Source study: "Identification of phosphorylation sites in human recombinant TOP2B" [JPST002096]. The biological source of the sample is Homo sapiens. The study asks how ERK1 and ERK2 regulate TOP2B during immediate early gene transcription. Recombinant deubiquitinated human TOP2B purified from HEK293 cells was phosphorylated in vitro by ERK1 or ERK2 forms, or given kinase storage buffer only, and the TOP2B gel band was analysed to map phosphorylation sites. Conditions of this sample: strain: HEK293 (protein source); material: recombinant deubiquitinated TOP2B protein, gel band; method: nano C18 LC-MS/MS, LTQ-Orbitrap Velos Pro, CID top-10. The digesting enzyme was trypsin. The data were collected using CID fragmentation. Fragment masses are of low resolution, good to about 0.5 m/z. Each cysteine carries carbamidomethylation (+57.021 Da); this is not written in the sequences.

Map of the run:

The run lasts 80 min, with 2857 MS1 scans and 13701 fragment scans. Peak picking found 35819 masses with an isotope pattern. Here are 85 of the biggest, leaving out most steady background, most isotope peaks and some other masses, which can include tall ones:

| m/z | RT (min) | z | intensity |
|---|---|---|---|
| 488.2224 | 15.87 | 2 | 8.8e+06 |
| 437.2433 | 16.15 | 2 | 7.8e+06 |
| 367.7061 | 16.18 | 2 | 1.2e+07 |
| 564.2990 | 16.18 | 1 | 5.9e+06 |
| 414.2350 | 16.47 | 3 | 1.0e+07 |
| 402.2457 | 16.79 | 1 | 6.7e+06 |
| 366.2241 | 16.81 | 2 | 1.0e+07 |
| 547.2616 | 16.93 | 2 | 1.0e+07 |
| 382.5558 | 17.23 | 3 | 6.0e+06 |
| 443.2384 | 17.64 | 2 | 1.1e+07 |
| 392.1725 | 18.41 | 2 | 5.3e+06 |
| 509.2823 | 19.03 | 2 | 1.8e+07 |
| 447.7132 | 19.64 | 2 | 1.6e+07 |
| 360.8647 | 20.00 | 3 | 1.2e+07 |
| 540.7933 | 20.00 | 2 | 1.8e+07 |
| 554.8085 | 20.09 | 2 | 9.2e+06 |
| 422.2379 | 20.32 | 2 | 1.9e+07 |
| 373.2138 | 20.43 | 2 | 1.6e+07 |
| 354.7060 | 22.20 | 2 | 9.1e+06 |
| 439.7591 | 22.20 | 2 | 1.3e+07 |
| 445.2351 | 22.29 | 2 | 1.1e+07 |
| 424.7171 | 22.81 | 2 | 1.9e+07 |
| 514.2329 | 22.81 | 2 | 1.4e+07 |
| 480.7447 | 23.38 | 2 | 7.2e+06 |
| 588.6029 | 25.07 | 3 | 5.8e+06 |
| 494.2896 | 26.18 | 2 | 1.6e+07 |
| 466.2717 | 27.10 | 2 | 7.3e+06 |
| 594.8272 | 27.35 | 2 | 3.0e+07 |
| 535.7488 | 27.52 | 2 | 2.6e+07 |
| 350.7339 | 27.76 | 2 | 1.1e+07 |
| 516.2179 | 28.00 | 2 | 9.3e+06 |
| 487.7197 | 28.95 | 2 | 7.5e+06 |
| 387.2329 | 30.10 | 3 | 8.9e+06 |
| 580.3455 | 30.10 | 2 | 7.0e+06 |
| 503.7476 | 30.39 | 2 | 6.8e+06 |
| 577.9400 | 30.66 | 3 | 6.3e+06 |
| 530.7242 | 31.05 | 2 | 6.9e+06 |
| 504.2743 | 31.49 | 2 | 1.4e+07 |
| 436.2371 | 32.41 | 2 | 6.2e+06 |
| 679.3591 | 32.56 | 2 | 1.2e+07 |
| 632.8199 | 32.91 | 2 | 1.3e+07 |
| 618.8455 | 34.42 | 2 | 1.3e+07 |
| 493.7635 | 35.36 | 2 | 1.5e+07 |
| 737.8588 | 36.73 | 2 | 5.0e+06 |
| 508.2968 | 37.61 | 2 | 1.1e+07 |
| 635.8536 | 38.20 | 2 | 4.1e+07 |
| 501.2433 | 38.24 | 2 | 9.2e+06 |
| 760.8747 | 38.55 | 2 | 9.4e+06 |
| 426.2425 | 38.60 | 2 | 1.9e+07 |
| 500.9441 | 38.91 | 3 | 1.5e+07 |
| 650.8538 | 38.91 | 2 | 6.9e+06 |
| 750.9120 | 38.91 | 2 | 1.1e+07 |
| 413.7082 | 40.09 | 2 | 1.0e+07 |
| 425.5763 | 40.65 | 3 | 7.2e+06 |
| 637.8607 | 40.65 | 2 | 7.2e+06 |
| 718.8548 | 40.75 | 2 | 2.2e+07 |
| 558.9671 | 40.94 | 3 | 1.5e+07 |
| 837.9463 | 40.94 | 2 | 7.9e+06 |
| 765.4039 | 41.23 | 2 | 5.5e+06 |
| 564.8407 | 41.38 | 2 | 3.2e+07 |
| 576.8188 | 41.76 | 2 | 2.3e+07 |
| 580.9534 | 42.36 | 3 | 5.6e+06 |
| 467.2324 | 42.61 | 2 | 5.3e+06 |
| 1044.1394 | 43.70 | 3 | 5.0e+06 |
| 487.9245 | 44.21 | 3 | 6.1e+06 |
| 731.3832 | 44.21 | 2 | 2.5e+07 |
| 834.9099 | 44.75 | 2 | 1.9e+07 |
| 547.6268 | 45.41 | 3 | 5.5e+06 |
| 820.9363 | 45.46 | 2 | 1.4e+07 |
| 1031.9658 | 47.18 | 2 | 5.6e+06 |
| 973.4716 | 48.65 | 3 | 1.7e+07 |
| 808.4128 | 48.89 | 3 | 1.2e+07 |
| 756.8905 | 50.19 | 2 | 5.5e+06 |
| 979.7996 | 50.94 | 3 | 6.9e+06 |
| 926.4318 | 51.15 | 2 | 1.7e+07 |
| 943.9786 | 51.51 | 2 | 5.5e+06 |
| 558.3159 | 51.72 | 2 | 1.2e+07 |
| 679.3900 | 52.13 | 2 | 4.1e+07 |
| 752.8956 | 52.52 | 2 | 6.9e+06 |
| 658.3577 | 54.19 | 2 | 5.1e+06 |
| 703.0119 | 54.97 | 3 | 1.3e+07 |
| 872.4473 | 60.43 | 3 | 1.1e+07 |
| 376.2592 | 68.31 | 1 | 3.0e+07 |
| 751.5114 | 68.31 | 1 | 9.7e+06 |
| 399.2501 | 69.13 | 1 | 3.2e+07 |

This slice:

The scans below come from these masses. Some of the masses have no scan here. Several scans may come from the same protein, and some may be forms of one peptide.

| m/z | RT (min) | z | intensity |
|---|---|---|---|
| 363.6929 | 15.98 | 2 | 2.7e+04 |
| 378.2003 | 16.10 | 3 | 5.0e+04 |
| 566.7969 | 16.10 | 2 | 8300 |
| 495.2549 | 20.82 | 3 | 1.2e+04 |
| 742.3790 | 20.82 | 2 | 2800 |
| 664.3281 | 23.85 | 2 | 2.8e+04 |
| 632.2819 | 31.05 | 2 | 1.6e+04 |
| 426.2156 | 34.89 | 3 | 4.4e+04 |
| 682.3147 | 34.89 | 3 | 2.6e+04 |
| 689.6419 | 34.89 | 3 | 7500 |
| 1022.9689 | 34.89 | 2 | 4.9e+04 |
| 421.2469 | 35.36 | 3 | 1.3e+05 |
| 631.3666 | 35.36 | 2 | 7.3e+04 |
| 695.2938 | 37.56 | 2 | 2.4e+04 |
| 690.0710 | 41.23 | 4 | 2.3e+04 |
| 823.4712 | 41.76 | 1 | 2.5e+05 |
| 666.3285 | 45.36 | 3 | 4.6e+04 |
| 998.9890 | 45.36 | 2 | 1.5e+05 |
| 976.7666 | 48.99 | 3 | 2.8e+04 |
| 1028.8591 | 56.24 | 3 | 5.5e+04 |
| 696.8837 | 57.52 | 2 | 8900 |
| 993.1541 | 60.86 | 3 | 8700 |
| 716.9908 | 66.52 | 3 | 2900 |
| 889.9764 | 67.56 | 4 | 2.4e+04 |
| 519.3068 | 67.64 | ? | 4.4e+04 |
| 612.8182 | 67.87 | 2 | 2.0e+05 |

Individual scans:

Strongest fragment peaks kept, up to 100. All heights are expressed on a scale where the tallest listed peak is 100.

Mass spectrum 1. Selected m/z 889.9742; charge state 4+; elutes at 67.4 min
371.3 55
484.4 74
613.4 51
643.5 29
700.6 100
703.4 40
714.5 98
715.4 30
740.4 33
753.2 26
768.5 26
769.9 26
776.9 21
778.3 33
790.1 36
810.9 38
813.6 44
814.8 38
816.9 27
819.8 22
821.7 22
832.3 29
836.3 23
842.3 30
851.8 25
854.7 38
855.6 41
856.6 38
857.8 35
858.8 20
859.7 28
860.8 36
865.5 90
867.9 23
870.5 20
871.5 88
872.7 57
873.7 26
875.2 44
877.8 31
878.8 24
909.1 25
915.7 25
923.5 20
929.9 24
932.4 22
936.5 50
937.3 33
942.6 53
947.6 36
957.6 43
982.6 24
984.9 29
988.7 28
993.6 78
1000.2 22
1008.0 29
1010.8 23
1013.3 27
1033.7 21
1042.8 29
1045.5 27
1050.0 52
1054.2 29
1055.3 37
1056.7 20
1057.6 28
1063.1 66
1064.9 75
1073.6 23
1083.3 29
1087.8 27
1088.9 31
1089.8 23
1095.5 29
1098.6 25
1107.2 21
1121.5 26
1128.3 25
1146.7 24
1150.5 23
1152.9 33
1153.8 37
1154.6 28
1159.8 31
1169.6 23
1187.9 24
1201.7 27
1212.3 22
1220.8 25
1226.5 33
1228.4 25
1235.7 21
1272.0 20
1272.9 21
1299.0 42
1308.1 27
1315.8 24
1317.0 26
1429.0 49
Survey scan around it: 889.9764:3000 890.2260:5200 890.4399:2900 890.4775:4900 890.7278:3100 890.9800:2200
Marked peaks: 371.3 y3+ +PVR, 484.4 y4+ +L, 613.4 y5+ +E, 700.6 y6+ +S, 813.6 y7+ +I, 942.6 y8+ +E, 1064.9 y20++, 1121.5 y21++ +I, 643.5 b6+, 714.5 b7+ +A, 993.6 b19++, 1107.2 b21++ +LN, 715.4 b7+ M+1
Call: GTIEELAPN[Deamidated]QYVISGEVAILNSTTIEISELPVR
Assignment confidence: low, 40%
Could also be: GTIEELAPNQ[Deamidated]YVISGEVAILNSTTIEISELPVR, low, 40%; other, very low, 20%
The site of the modification is ambiguous.
Protein: DNA topoisomerase 2-alpha (TOP2A, P11388), if the peptide is right

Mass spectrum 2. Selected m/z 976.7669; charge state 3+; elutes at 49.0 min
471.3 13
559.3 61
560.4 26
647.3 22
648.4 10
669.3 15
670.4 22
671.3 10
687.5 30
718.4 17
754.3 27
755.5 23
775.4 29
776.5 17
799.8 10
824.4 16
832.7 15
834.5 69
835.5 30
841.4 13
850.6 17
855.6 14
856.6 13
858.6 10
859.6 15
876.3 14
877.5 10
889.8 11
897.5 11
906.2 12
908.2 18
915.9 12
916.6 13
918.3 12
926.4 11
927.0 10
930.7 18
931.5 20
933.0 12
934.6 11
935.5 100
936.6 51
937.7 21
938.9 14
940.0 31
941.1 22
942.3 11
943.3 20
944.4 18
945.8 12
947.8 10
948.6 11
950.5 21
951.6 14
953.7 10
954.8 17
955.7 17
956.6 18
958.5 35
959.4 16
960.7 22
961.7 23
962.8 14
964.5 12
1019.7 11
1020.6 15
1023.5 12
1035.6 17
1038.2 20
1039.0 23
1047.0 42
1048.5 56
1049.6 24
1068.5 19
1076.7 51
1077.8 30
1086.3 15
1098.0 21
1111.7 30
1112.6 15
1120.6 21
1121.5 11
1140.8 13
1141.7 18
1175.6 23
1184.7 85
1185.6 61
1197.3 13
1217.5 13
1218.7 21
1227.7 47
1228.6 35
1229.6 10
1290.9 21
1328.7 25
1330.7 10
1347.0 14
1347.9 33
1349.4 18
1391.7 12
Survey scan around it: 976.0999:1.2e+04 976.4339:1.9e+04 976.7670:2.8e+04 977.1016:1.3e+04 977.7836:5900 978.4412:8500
Marked peaks: 559.3 y5+, 687.5 y6+ +Q, 834.5 y7+ +F, 935.5 y8+ +T, 1048.5 y9+ +I, 1141.7 y19++, 647.3 b6+, 775.4 b7+ +K, 1347.9 b23++, 1391.7 b24++ or y23-H2O++, 560.4 y5+ M+1, 648.4 b6+ M+1, 776.5 b7+ M+1, 835.5 y7+ M+1, 936.6 y8+ M+1, 1049.6 y9+ M+1
Call: AGEM[Oxidation]ELKPFNGEDYTCITFQPDLSK, carrying a sodium ion in place of a proton (+21.982 Da) at an undetermined site
Assignment confidence: low, 40%
Could also be: other, low, 60%
Protein: DNA topoisomerase 2-alpha (TOP2A, P11388), if the peptide is right

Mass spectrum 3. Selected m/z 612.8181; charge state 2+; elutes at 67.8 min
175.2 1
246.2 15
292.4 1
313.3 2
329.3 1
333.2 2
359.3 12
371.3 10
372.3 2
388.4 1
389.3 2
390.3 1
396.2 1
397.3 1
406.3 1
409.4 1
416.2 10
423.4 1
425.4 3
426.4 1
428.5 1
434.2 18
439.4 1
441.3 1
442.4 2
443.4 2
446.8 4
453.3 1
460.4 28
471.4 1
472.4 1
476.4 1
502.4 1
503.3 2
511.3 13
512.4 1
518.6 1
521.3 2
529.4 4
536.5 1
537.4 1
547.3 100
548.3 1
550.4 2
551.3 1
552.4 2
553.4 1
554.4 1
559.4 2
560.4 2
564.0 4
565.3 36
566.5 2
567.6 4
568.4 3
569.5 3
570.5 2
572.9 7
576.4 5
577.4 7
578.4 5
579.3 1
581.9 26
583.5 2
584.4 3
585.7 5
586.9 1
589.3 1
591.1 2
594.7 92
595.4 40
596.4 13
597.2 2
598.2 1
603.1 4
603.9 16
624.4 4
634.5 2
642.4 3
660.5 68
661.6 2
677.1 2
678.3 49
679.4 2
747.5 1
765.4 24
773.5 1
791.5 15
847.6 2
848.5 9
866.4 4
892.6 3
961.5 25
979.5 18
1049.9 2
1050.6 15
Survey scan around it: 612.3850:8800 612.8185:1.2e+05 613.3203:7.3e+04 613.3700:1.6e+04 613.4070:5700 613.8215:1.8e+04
Marked peaks: 246.2 y2+ +AR, 359.3 y3+ +L, 460.4 y4+ +T, 547.3 y5+ +S, 678.3 b6+, 765.4 b7+ +S, 866.4 b8+ +T, 979.5 b9+ +L, 1050.6 b10+ +A, 443.4 y4-NH3+, 529.4 y5-H2O+, 848.5 b8-H2O+, 961.5 b9-H2O+, 603.9 prec-H2O++, 548.3 y5+ M+1, 679.4 b6+ M+1
Call: TM[Oxidation]TQLSSTLAR
Assignment confidence: medium, 75%
Could also be: TM[Oxidation]TQSLSTLAR, very low, 20%
Two adjacent residues could be the other way round.
Protein: Polycystin-2-like protein 1 (PKD2L1, Q9P0L9), if the peptide is right

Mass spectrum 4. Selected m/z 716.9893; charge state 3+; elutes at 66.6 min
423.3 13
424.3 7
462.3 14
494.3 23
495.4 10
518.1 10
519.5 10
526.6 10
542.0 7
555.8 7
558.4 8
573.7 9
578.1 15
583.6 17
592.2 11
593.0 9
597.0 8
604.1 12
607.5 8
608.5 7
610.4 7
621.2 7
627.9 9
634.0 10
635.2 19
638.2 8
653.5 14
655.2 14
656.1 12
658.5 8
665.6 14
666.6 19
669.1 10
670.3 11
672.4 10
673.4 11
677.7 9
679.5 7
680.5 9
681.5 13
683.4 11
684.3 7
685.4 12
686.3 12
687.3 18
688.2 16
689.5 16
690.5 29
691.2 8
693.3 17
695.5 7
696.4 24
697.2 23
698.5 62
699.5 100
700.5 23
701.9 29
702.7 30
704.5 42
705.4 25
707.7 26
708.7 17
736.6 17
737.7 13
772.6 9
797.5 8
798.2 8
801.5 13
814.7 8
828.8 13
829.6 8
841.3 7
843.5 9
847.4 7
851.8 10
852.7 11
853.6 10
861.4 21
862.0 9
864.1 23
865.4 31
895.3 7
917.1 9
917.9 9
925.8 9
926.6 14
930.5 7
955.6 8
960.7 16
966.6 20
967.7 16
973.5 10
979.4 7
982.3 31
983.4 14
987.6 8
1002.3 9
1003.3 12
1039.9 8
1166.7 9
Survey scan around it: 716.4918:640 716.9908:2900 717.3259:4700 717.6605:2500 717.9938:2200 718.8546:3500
Marked peaks: 423.3 y3+ +YLK, 494.3 y4+ +A, 607.5 y5+ +L, 736.6 y6+ +E, 865.4 y7+ +E, 966.6 y8+ +T, 1166.7 y10+ +SL, 982.3 y16++, 801.5 b7+, 864.1 b15++, 847.4 y7-H2O+, 670.3 b6-H2O+, 698.5 b12-H2O++
Call: ADLEMQIESLTEELAYLK with an iron(III) ion in place of three protons (+52.911 Da); the site is not settled
Assignment confidence: fairly high, 90%
Could also be: nothing close
Protein: Keratin, type I cytoskeletal 10 (KRT10, P13645) (or a close relative), a common contaminant

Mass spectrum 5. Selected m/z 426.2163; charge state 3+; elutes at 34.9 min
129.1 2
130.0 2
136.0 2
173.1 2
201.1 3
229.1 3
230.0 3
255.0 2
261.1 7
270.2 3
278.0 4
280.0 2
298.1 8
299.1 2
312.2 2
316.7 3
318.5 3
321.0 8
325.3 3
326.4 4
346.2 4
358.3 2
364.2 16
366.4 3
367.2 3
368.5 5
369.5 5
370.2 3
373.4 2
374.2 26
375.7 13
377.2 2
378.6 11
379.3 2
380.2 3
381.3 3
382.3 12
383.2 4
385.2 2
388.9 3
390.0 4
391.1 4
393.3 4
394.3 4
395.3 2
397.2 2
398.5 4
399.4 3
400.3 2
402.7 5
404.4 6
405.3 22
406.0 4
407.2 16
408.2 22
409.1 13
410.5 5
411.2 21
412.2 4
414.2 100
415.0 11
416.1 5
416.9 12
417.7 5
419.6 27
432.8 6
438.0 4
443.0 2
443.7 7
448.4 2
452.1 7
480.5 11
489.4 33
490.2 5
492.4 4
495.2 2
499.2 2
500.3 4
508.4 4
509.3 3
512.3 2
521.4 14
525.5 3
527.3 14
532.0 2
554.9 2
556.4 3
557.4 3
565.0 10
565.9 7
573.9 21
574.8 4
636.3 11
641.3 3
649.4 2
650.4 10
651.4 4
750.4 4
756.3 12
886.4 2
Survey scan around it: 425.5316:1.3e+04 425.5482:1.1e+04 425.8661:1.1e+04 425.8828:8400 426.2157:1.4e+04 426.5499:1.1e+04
Marked peaks: 414.2 y4+, 527.3 y5+ +L, 756.3 y7+ +QT, 378.6 y7++, 374.2 b3+ +EM[Oxidation]P, 375.7 b6++ +M[Oxidation]QT, 415.0 y4+ M+1
Call: EM[Oxidation]PM[Oxidation]QTLVPAK
Assignment confidence: low, 60%
Could also be: other, low, 40%
Protein: Prosaposin (PSAP, P07602), if the peptide is right

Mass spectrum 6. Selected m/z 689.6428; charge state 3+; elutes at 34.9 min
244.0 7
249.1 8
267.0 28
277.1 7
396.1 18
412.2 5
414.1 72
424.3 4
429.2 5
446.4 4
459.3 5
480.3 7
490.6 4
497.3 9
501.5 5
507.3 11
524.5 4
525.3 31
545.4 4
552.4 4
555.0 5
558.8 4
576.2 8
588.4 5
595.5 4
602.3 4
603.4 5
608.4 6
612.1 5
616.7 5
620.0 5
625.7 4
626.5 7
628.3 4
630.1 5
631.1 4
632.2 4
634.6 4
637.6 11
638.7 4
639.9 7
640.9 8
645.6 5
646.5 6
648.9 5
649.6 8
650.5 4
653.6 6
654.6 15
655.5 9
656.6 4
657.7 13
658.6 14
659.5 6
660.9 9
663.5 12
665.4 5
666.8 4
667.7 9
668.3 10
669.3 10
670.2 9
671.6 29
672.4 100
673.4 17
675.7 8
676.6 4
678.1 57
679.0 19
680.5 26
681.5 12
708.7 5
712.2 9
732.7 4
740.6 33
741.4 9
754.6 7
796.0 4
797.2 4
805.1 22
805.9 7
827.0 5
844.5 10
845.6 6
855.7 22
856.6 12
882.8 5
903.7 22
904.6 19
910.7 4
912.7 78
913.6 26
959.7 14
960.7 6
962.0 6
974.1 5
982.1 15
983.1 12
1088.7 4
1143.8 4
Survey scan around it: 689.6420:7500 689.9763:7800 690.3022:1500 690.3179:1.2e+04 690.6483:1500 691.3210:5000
Marked peaks: 446.4 y4+, 844.5 y8+, 959.7 y9+ +D, 480.3 y9++, 620.0 y11++ +QE[Cation:Na], 668.3 y12++ +P, 712.2 y13++ +S, 740.6 y14++ +G, 805.1 y15++ +E, 855.7 y16++ +T, 912.7 y17++ +N, 244.0 b2+ +NE, 459.3 b4+ +NT, 588.4 b5+ +E, 640.9 b12++, 845.6 y8+ M+1, 960.7 y9+ M+1
Call: NENTEGSPQEDGVELEGLK with a sodium ion in place of a proton (+21.982 Da); the site is not settled
Assignment confidence: fairly high, 90%
Could also be: nothing close
Protein: DNA topoisomerase 2-alpha (TOP2A, P11388)

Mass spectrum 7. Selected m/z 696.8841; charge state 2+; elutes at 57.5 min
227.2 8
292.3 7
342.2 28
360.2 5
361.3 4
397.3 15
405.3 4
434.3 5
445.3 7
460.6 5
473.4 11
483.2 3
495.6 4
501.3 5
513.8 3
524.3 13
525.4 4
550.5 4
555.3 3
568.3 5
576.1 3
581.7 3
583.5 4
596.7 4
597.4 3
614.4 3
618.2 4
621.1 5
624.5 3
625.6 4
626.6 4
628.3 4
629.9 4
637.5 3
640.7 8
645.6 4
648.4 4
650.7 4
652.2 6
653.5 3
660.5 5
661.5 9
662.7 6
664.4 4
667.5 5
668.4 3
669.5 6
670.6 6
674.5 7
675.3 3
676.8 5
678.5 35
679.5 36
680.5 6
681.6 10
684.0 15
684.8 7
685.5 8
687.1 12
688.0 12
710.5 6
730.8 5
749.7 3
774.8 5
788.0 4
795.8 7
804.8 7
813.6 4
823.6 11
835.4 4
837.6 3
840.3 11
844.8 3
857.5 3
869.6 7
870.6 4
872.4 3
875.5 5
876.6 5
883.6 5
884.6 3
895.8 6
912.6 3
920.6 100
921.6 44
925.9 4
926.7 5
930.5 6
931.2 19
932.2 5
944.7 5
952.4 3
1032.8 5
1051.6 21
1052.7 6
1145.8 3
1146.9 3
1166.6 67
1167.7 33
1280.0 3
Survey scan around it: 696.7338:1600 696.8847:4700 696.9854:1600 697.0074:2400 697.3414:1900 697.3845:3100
Marked peaks: 361.3 y3+ +LTK, 524.3 y4+ +Y, 710.5 y5+ +W, 823.6 y6+ +L, 920.6 y7+ +P, 1051.6 y8+ +M, 1166.6 y9+ +D, 227.2 b2+ +LL, 342.2 b3+ +D, 473.4 b4+ +M, 869.6 b7+ +PLW, 1145.8 b9+ +YL, 445.3 a4+, 688.0 prec-H2O++, 525.4 y4+ M+1, 870.6 b7+ M+1, 921.6 y7+ M+1, 1052.7 y8+ M+1, 1146.9 b9+ M+1, 1167.7 y9+ M+1
Call: LLDMPLWYLTK
Assignment confidence: high, 99%
Could also be: nothing close
Protein: DNA topoisomerase 2-alpha (TOP2A, P11388)

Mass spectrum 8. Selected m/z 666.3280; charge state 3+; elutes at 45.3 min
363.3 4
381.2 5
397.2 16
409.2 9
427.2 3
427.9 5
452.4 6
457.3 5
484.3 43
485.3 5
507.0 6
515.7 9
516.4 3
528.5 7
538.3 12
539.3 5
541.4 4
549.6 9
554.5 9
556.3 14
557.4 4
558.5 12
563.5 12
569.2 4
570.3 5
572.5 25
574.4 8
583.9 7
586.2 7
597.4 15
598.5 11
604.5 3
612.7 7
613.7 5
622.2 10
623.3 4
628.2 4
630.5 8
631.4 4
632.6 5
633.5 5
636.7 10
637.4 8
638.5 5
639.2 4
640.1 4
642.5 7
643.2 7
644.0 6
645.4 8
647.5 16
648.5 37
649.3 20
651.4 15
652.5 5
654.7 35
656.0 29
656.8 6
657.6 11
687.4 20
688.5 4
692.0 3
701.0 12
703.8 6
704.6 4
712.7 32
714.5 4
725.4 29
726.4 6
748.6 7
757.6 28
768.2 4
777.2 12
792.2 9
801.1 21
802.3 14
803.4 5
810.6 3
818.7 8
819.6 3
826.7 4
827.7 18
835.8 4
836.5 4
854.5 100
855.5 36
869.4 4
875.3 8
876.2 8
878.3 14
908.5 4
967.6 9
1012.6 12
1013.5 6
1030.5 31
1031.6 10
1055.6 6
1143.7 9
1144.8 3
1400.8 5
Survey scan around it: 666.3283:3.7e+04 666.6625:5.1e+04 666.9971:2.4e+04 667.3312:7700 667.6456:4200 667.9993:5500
Marked peaks: 397.2 y3+ +SYK, 484.3 y4+ +S, 597.4 y5+ +I, 725.4 y6+ +Q, 854.5 y7+ +E, 967.6 y8+ +I, 541.4 y9++ +N, 656.0 y11++ +DN, 712.7 y12++ +I, 777.2 y13++ +E, 827.7 y14++ +T, 878.3 y15++ +T, 574.4 b5+, 687.4 b6+ +I, 1030.5 b9+ +DNN, 515.7 b9++, 1143.7 b10+ +I, 572.5 b10++, 1400.8 b12+ +EQ, 701.0 b12++, 757.6 b13++ +I, 801.1 b14++ +S, 836.5 y7-H2O+, 556.3 b5-H2O+, 563.5 b10-H2O++, 485.3 y4+ M+1, 557.4 b5-H2O+ M+1, 688.5 b6+ M+1, 726.4 y6+ M+1, 855.5 y7+ M+1, 1031.6 b9+ M+1, 1144.8 b10+ M+1
Call: ELTTEIDNNIEQISSYK
Assignment confidence: high, 99%
Could also be: nothing close
Protein: Keratin, type I cytoskeletal 10 (KRT10, P13645) (or a close relative), a common contaminant

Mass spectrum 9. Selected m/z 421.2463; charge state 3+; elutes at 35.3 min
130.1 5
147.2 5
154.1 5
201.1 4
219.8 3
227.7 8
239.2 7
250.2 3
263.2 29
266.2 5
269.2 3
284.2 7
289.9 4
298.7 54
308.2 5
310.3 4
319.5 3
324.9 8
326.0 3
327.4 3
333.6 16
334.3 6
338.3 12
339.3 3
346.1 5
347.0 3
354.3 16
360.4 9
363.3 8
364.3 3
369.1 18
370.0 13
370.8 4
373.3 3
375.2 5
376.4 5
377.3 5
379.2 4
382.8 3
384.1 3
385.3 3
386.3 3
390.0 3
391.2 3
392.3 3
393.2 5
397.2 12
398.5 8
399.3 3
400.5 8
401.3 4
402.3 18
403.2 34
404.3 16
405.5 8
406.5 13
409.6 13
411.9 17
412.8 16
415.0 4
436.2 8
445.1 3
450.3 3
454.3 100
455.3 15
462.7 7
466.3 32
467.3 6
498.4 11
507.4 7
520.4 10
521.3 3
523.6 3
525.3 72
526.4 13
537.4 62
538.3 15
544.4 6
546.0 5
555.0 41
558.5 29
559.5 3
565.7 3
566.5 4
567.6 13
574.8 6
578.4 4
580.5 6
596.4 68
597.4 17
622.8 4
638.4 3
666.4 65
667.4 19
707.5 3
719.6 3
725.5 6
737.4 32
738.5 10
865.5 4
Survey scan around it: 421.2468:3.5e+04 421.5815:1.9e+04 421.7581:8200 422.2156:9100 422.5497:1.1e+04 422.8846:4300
Marked peaks: 147.2 y1+ +K, 666.4 y5+, 333.6 y5++, 737.4 y6+ +A, 574.8 y10++, 525.3 b5+, 263.2 b5++, 596.4 b6+ +A, 298.7 b6++, 558.5 b10++, 369.1 y6++ or b4+, 526.4 b5+ M+1, 597.4 b6+ M+1, 667.4 y5+ M+1, 738.5 y6+ M+1
Call: IALARAVYQEK
Assignment confidence: fairly high, 85%
Could also be: other, very low, 15%
Protein: ATP-binding cassette sub-family C member 10 (ABCC10, Q5T3U5)

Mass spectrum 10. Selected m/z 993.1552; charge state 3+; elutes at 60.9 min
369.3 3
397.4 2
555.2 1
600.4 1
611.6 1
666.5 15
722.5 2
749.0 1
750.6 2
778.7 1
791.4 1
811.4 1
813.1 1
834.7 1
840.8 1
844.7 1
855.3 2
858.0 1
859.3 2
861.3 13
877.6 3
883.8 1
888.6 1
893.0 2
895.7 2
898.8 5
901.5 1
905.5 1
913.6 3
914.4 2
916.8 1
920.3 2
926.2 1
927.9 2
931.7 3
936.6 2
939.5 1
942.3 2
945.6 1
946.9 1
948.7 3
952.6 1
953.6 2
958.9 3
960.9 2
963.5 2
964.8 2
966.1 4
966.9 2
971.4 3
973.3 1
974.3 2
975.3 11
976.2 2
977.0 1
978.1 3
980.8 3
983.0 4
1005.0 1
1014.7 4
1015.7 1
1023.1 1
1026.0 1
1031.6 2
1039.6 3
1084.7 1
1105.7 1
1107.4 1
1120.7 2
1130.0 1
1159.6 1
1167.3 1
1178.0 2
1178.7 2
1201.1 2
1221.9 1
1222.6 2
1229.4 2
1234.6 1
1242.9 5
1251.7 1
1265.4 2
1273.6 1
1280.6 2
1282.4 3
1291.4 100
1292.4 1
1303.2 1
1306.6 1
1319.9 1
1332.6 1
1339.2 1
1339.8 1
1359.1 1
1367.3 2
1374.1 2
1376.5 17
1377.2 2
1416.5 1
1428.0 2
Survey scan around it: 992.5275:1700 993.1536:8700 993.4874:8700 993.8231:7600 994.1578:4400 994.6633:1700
Marked peaks: -
Call: no confident match

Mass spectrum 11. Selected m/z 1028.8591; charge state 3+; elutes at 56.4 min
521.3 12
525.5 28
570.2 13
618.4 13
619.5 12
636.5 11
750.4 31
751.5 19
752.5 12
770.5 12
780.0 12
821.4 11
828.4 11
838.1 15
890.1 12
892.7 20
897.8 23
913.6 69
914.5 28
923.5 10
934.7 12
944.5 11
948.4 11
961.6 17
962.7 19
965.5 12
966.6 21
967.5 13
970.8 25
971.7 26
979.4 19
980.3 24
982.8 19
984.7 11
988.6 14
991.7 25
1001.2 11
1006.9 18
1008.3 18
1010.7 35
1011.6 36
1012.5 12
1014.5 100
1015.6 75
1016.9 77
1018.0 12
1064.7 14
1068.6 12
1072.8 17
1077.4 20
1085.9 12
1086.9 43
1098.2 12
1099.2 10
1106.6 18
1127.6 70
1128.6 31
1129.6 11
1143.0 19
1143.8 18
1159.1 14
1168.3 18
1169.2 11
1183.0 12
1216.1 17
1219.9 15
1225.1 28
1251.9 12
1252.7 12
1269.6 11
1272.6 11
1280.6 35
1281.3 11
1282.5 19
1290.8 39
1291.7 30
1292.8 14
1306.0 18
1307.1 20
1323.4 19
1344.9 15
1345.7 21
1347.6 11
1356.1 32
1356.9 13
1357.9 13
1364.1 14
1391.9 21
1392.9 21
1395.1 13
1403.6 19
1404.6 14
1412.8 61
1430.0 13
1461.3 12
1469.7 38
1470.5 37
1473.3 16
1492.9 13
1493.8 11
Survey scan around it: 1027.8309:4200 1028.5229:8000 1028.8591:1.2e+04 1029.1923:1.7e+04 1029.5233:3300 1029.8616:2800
Marked peaks: 521.3 y4+, 636.5 y5+ +D, 750.4 y6+ +N, 913.6 y7+ +Y, 1014.5 y8+ +T, 1127.6 y9+ +L, 1290.8 y10+ +Y, 1492.9 y12+ +TT, 1280.6 y21++, 525.5 b5+, 1086.9 b19++, 1168.3 b20++ +Y, 1225.1 b21++ +N, 1356.1 b23++ +DF, 1412.8 b24++ +I, 1469.7 b25++ +N, 618.4 y5-H2O+, 1011.6 b9-H2O+, 1345.7 b12-NH3+, 914.5 y7+ M+1, 1012.5 b9-H2O+ M+1, 1015.6 y8+ M+1, 1128.6 y9+ M+1, 1291.7 y10+ M+1, 1493.8 y12+ M+1
Call: KLLGLPEDYLYGQ[Deamidated]TTTYLTYNDFINK
Assignment confidence: medium, 65%
Could also be: other, very low, 35%
Protein: DNA topoisomerase 2-alpha (TOP2A, P11388), if the peptide is right

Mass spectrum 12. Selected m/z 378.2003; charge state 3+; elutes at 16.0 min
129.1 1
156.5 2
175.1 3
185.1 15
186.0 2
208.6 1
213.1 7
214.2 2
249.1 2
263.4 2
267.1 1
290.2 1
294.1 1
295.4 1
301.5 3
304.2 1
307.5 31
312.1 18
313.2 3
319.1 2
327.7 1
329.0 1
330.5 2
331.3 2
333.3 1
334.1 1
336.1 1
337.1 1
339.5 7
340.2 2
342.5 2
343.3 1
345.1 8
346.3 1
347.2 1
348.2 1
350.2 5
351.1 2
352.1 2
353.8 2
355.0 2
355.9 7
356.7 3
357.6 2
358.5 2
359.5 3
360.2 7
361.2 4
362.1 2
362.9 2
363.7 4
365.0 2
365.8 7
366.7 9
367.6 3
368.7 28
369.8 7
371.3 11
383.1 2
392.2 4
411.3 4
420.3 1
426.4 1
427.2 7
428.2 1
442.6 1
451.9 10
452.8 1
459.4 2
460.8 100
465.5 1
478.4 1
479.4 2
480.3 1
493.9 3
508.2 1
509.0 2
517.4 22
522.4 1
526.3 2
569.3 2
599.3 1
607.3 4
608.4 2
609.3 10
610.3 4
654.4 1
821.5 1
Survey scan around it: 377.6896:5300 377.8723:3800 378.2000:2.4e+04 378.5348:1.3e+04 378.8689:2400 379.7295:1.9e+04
Marked peaks: 175.1 y1+ +R, 312.1 y2+ +H, 427.2 y3+ +N[Deamidated], 392.2 y6++ +EQV, 460.8 y7++ +H, 307.5 y7+++, 517.4 y8++ +I, 213.1 b2+ +VI, 350.2 b3+ +H, 607.3 b5+ +EQ, 353.8 b6++ +V, 411.3 b7++ +N[Deamidated], 451.9 y7-H2O++, 185.1 a2+, 428.2 y3+ M+1, 608.4 b5+ M+1
Call: VIHEQVN[Deamidated]HR
Assignment confidence: high, 99%
Could also be: nothing close
Protein: DNA topoisomerase 2-alpha (TOP2A, P11388)

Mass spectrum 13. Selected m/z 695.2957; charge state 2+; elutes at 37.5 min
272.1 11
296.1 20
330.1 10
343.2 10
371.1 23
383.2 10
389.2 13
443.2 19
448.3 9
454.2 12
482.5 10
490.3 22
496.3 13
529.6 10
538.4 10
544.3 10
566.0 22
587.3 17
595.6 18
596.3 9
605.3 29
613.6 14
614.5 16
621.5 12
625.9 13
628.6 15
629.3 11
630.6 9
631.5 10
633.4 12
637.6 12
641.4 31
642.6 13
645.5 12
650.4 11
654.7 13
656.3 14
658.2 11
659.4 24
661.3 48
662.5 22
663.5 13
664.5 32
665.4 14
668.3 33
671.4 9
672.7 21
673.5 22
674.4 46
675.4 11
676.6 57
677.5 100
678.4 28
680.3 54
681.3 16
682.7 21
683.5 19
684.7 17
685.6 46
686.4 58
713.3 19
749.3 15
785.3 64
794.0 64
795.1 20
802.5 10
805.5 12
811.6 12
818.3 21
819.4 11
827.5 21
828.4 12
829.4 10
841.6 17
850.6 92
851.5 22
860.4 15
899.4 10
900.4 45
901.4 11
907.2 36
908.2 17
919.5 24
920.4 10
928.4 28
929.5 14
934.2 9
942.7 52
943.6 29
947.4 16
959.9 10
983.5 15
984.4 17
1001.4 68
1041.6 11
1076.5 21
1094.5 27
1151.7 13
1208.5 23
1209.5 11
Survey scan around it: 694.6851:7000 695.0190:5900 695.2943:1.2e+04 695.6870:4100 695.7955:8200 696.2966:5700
Marked peaks: 296.1 y2+ +NY, 443.2 y3+ +F, 544.3 y4+ +T, 641.4 y5+ +P, 785.3 y7+ +SG, 900.4 y8+ +D, 1001.4 y9+ +T, 389.2 b4+, 490.3 b5+ +T, 605.3 b6+ +D, 749.3 b8+ +SG, 947.4 b10+ +PT, 1094.5 b11+ +F, 1208.5 b12+ +N, 984.4 y9-NH3+, 272.1 b3-H2O+, 371.1 b4-H2O+, 686.4 prec-H2O++, 642.6 y5+ M+1, 901.4 y8+ M+1, 1209.5 b12+ M+1
Call: SDSVTDSGPTFNY
Assignment confidence: high, 99%
Could also be: nothing close
Protein: DNA topoisomerase 2-alpha (TOP2A, P11388)

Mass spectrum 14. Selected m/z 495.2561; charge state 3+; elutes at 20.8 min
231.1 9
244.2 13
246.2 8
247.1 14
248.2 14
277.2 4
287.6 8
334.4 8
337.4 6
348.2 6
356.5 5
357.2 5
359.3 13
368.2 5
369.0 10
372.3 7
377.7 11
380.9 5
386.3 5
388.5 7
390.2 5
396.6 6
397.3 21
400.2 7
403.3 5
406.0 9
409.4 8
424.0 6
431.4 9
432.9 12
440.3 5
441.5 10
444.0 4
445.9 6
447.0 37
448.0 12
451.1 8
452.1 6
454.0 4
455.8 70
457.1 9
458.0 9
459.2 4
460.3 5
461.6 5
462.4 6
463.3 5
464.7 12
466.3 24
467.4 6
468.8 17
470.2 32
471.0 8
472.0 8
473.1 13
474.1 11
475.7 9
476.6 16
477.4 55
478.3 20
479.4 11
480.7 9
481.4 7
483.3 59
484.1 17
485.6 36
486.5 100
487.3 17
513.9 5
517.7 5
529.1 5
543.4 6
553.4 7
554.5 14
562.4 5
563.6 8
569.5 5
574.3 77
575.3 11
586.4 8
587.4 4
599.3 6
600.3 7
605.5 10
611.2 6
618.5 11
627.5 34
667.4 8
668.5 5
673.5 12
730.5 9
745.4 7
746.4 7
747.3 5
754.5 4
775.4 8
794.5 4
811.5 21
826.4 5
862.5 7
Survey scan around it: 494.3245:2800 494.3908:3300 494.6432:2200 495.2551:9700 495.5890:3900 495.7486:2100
Marked peaks: 231.1 y2+ +PD, 359.3 y3+ +K, 487.3 y4+ +Q, 574.3 y5+ +S, 673.5 y6+ +V, 730.5 y7+ +G, 466.3 y9++ +NS, 440.3 b4+, 553.4 b5+ +L, 667.4 b6+ +N, 334.4 b6++, 754.5 b7+ +S, 377.7 b7++, 811.5 b8+ +G, 455.8 b9++ +V, 627.5 b12++ +SQK, 447.0 b9-H2O++, 554.5 b11-H2O++, 618.5 b12-H2O++, 244.2 a2+ or y4++, 575.3 y5+ M+1, 668.5 b6+ M+1
Call: RDPALNSGVSQKPD
Assignment confidence: high, 99%
Could also be: nothing close
Protein: DNA topoisomerase 2-alpha (TOP2A, P11388)

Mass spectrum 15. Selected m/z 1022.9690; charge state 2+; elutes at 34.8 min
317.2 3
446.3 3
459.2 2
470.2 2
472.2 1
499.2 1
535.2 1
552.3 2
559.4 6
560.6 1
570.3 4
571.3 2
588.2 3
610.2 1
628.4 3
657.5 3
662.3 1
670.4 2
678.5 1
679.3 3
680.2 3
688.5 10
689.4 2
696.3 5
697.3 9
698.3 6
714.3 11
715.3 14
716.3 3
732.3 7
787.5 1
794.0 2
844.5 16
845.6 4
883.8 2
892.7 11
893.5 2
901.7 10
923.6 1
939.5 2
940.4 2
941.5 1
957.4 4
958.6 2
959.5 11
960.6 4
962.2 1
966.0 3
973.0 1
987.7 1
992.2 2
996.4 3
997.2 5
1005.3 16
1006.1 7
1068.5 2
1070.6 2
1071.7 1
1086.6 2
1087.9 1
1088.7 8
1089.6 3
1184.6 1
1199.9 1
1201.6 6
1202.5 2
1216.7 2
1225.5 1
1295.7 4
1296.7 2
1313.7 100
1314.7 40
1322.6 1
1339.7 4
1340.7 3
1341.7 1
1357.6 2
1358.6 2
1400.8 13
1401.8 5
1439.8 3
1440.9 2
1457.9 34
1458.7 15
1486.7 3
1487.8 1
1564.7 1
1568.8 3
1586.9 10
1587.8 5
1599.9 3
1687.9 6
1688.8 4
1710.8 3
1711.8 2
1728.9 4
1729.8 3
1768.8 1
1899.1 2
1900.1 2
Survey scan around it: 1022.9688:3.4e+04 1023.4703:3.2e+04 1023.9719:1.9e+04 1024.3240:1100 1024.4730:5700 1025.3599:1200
Relative to scan 6, the neutral mass is about 21.98 Da lighter. Recurring here: that scan's b5+, y4+, y8+ and y9+. Shifted by that mass, divided by the ion's charge: scan 6's y12++ to 657.5, y17++ to 901.7.
Marked peaks: 317.2 y3+ +GLK, 446.3 y4+ +E, 559.4 y5+ +L, 688.5 y6+ +E, 787.5 y7+ +V, 844.5 y8+ +G, 959.5 y9+ +D, 1088.7 y10+ +E, 1313.7 y12+ +PQ, 657.5 y12++, 1400.8 y13+ +S, 1457.9 y14+ +G, 1586.9 y15+ +E, 1687.9 y16+ +T, 901.7 y17++ +N, 966.0 y18++ +E, 588.2 b5+, 732.3 b7+ +GS, 1086.6 b10+ +PQE, 1201.6 b11+ +D, 1357.6 b13+ +GV, 1486.7 b14+ +E, 1599.9 b15+ +L, 1728.9 b16+ +E, 670.4 y6-H2O+, 1295.7 y12-H2O+, 1439.8 y14-H2O+, 1568.8 y15-H2O+, 892.7 y17-H2O++, 570.3 b5-H2O+, 628.4 b6-NH3+, 714.3 b7-H2O+, 715.3 b7-NH3+, 1339.7 b13-H2O+, 1710.8 b16-H2O+, 560.6 y5+ M+1, 689.4 y6+ M+1, 716.3 b7-NH3+ M+1, 845.6 y8+ M+1, 960.6 y9+ M+1, 1089.6 y10+ M+1, 1202.5 b11+ M+1, 1314.7 y12+ M+1, 1358.6 b13+ M+1, 1401.8 y13+ M+1, 1440.9 y14-H2O+ M+1, 1458.7 y14+ M+1, 1487.8 b14+ M+1, 1587.8 y15+ M+1, 1688.8 y16+ M+1, 1729.8 b16+ M+1
Call: NENTEGSPQEDGVELEGLK
Assignment confidence: high, 99%
Could also be: nothing close
Protein: DNA topoisomerase 2-alpha (TOP2A, P11388)

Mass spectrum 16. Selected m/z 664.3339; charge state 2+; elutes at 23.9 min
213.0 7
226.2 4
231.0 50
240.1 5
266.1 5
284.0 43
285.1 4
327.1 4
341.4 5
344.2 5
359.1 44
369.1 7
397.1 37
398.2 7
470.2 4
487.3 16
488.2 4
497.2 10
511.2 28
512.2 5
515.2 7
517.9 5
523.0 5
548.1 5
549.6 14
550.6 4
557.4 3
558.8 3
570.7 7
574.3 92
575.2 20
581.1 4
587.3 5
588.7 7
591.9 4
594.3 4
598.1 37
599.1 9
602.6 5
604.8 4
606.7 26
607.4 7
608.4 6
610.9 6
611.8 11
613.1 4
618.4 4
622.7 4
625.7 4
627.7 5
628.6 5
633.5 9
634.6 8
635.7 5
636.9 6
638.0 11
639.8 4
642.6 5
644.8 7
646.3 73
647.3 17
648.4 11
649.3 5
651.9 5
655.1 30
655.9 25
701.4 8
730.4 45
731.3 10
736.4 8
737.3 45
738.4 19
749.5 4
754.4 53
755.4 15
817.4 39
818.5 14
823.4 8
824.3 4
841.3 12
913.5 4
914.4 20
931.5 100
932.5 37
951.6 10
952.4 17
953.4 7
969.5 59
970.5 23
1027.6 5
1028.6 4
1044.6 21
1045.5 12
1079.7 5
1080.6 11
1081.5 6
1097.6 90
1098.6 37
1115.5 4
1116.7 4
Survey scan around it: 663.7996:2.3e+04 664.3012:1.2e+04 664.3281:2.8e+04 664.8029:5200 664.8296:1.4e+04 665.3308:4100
Compared with scan 14, this peptide measures about 156.09 Da lighter. The peaks in common include scan 14's y2+, y3+, y4+, y5+ and y7+. Shifted by that mass: scan 14's b4+ to 284.0 (b3+ here), b5+ to 397.1 (b4+ here), b6+ to 511.2 (b5+ here), b7+ to 598.1 (b6+ here).
Marked peaks: 231.0 y2+ +PD, 359.1 y3+ +K, 487.3 y4+ +Q, 574.3 y5+ +S, 730.4 y7+ +GV, 817.4 y8+ +S, 931.5 y9+ +N, 1044.6 y10+ +L, 1115.5 y11+ +A, 606.7 y12++ +P, 284.0 b3+ +DPA, 397.1 b4+ +L, 511.2 b5+ +N, 598.1 b6+ +S, 754.4 b8+ +GV, 841.3 b9+ +S, 969.5 b10+ +Q, 1097.6 b11+ +K, 470.2 y4-NH3+, 913.5 y9-H2O+, 914.4 y9-NH3+, 266.1 b3-H2O+, 736.4 b8-H2O+, 823.4 b9-H2O+, 951.6 b10-H2O+, 952.4 b10-NH3+, 1080.6 b11-NH3+, 369.1 a4+, 398.2 b4+ M+1, 488.2 y4+ M+1, 512.2 b5+ M+1, 575.2 y5+ M+1, 599.1 b6+ M+1, 731.3 y7+ M+1, 755.4 b8+ M+1, 818.5 y8+ M+1, 932.5 y9+ M+1, 953.4 b10-NH3+ M+1, 970.5 b10+ M+1, 1045.5 y10+ M+1, 1081.5 b11-NH3+ M+1, 1098.6 b11+ M+1
Call: DPALNSGVSQKPD
Assignment confidence: fairly high, 90%
Could also be: nothing close
Protein: DNA topoisomerase 2-alpha (TOP2A, P11388)

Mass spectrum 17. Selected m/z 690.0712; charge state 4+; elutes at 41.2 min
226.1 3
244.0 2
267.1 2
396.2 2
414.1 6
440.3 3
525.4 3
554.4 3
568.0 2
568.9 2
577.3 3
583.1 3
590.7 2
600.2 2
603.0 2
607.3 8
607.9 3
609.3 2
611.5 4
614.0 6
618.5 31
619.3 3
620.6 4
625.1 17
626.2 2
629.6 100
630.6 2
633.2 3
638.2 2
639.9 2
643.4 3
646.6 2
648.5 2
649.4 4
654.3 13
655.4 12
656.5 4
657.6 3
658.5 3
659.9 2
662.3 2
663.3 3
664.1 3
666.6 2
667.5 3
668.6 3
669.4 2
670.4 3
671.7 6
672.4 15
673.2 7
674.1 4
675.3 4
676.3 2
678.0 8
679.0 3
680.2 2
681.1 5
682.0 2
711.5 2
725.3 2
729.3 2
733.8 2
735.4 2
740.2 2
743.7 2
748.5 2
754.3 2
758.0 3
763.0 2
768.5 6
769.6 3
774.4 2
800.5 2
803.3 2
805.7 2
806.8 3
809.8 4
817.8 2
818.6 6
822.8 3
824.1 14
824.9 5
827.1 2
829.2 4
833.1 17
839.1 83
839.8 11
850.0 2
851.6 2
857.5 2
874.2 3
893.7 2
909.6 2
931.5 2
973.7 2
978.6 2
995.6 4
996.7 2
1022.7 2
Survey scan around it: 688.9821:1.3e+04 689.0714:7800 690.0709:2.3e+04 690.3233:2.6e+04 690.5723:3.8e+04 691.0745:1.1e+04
Marked peaks: 440.3 y4+, 554.4 y5+ +N, 768.5 y7+ +IT, 839.1 y14++, 833.1 y23-H2O+++ or y23-NH3+++, 769.6 y7+ M+1
Call: GSVPLSSSPPATHFPDETEITNPVPK with an iron(III) ion in place of three protons (+52.911 Da) (unlocalised)
Assignment confidence: fairly high, 90%
Could also be: nothing close
Protein: DNA topoisomerase 2-alpha (TOP2A, P11388)

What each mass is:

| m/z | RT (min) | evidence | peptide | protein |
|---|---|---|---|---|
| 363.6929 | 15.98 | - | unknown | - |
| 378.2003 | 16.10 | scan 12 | VIHEQVN[Deamidated]HR | TOP2A |
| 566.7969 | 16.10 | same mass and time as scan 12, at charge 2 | VIHEQVN[Deamidated]HR | TOP2A |
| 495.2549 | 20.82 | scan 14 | RDPALNSGVSQKPD | TOP2A |
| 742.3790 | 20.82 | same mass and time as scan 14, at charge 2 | RDPALNSGVSQKPD | TOP2A |
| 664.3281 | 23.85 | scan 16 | DPALNSGVSQKPD | TOP2A |
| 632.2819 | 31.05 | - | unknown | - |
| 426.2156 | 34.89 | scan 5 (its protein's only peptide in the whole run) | EM[Oxidation]PM[Oxidation]QTLVPAK (uncertain) | PSAP, if the peptide is right (rests on one peptide) |
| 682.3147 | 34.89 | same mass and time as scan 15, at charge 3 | NENTEGSPQEDGVELEGLK | TOP2A |
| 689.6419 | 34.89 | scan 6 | NENTEGSPQEDGVELEGLK, carrying a sodium ion in place of a proton (+21.982 Da) at an undetermined site | TOP2A |
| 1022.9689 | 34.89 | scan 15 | NENTEGSPQEDGVELEGLK | TOP2A |
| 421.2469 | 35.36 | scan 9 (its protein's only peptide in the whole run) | IALARAVYQEK | ABCC10 (rests on one peptide) |
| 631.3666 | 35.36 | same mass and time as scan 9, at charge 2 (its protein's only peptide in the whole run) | IALARAVYQEK | ABCC10 (rests on one peptide) |
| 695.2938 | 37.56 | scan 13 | SDSVTDSGPTFNY | TOP2A |
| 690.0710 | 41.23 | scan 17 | GSVPLSSSPPATHFPDETEITNPVPK with an iron(III) ion in place of three protons (+52.911 Da) (unlocalised) | TOP2A |
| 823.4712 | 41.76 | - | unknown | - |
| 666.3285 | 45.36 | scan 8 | ELTTEIDNNIEQISSYK | KRT10 (or a close relative), a contaminant |
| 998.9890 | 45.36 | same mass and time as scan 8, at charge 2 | ELTTEIDNNIEQISSYK | KRT10 (or a close relative), a contaminant |
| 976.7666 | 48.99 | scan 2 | AGEM[Oxidation]ELKPFNGEDYTCITFQPDLSK plus a sodium ion in place of a proton (+21.982 Da), site not determined (only a guess) | TOP2A, if the peptide is right |
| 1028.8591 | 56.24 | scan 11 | KLLGLPEDYLYGQ[Deamidated]TTTYLTYNDFINK (uncertain) | TOP2A, if the peptide is right |
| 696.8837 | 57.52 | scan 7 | LLDMPLWYLTK | TOP2A |
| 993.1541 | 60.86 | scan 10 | unknown | - |
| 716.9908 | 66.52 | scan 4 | ADLEMQIESLTEELAYLK + an iron(III) ion in place of three protons (+52.911 Da) (site open) | KRT10 (or a close relative), a contaminant |
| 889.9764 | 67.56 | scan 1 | GTIEELAPN[Deamidated]QYVISGEVAILNSTTIEISELPVR (only a guess) | TOP2A, if the peptide is right |
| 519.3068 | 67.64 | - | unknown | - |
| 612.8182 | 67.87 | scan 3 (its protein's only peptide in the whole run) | TM[Oxidation]TQLSSTLAR (uncertain) | PKD2L1, if the peptide is right (rests on one peptide) |

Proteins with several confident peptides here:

- Scans 4 and 8: 2 peptides of Keratin, type I cytoskeletal 10 (KRT10, P13645), a common contaminant. These scans cover residues 267-284 and 346-362 of its 584 residues.
- Scans 6, 7, 12, 13, 14, 15, 16 and 17: 7 peptides of DNA topoisomerase 2-alpha (TOP2A, P11388). These scans cover residues 288-296, 1115-1138, 1241-1259, 1386-1411 and 1443-1456 of its 1531 residues. Scans 1, 2 and 11 may belong here too.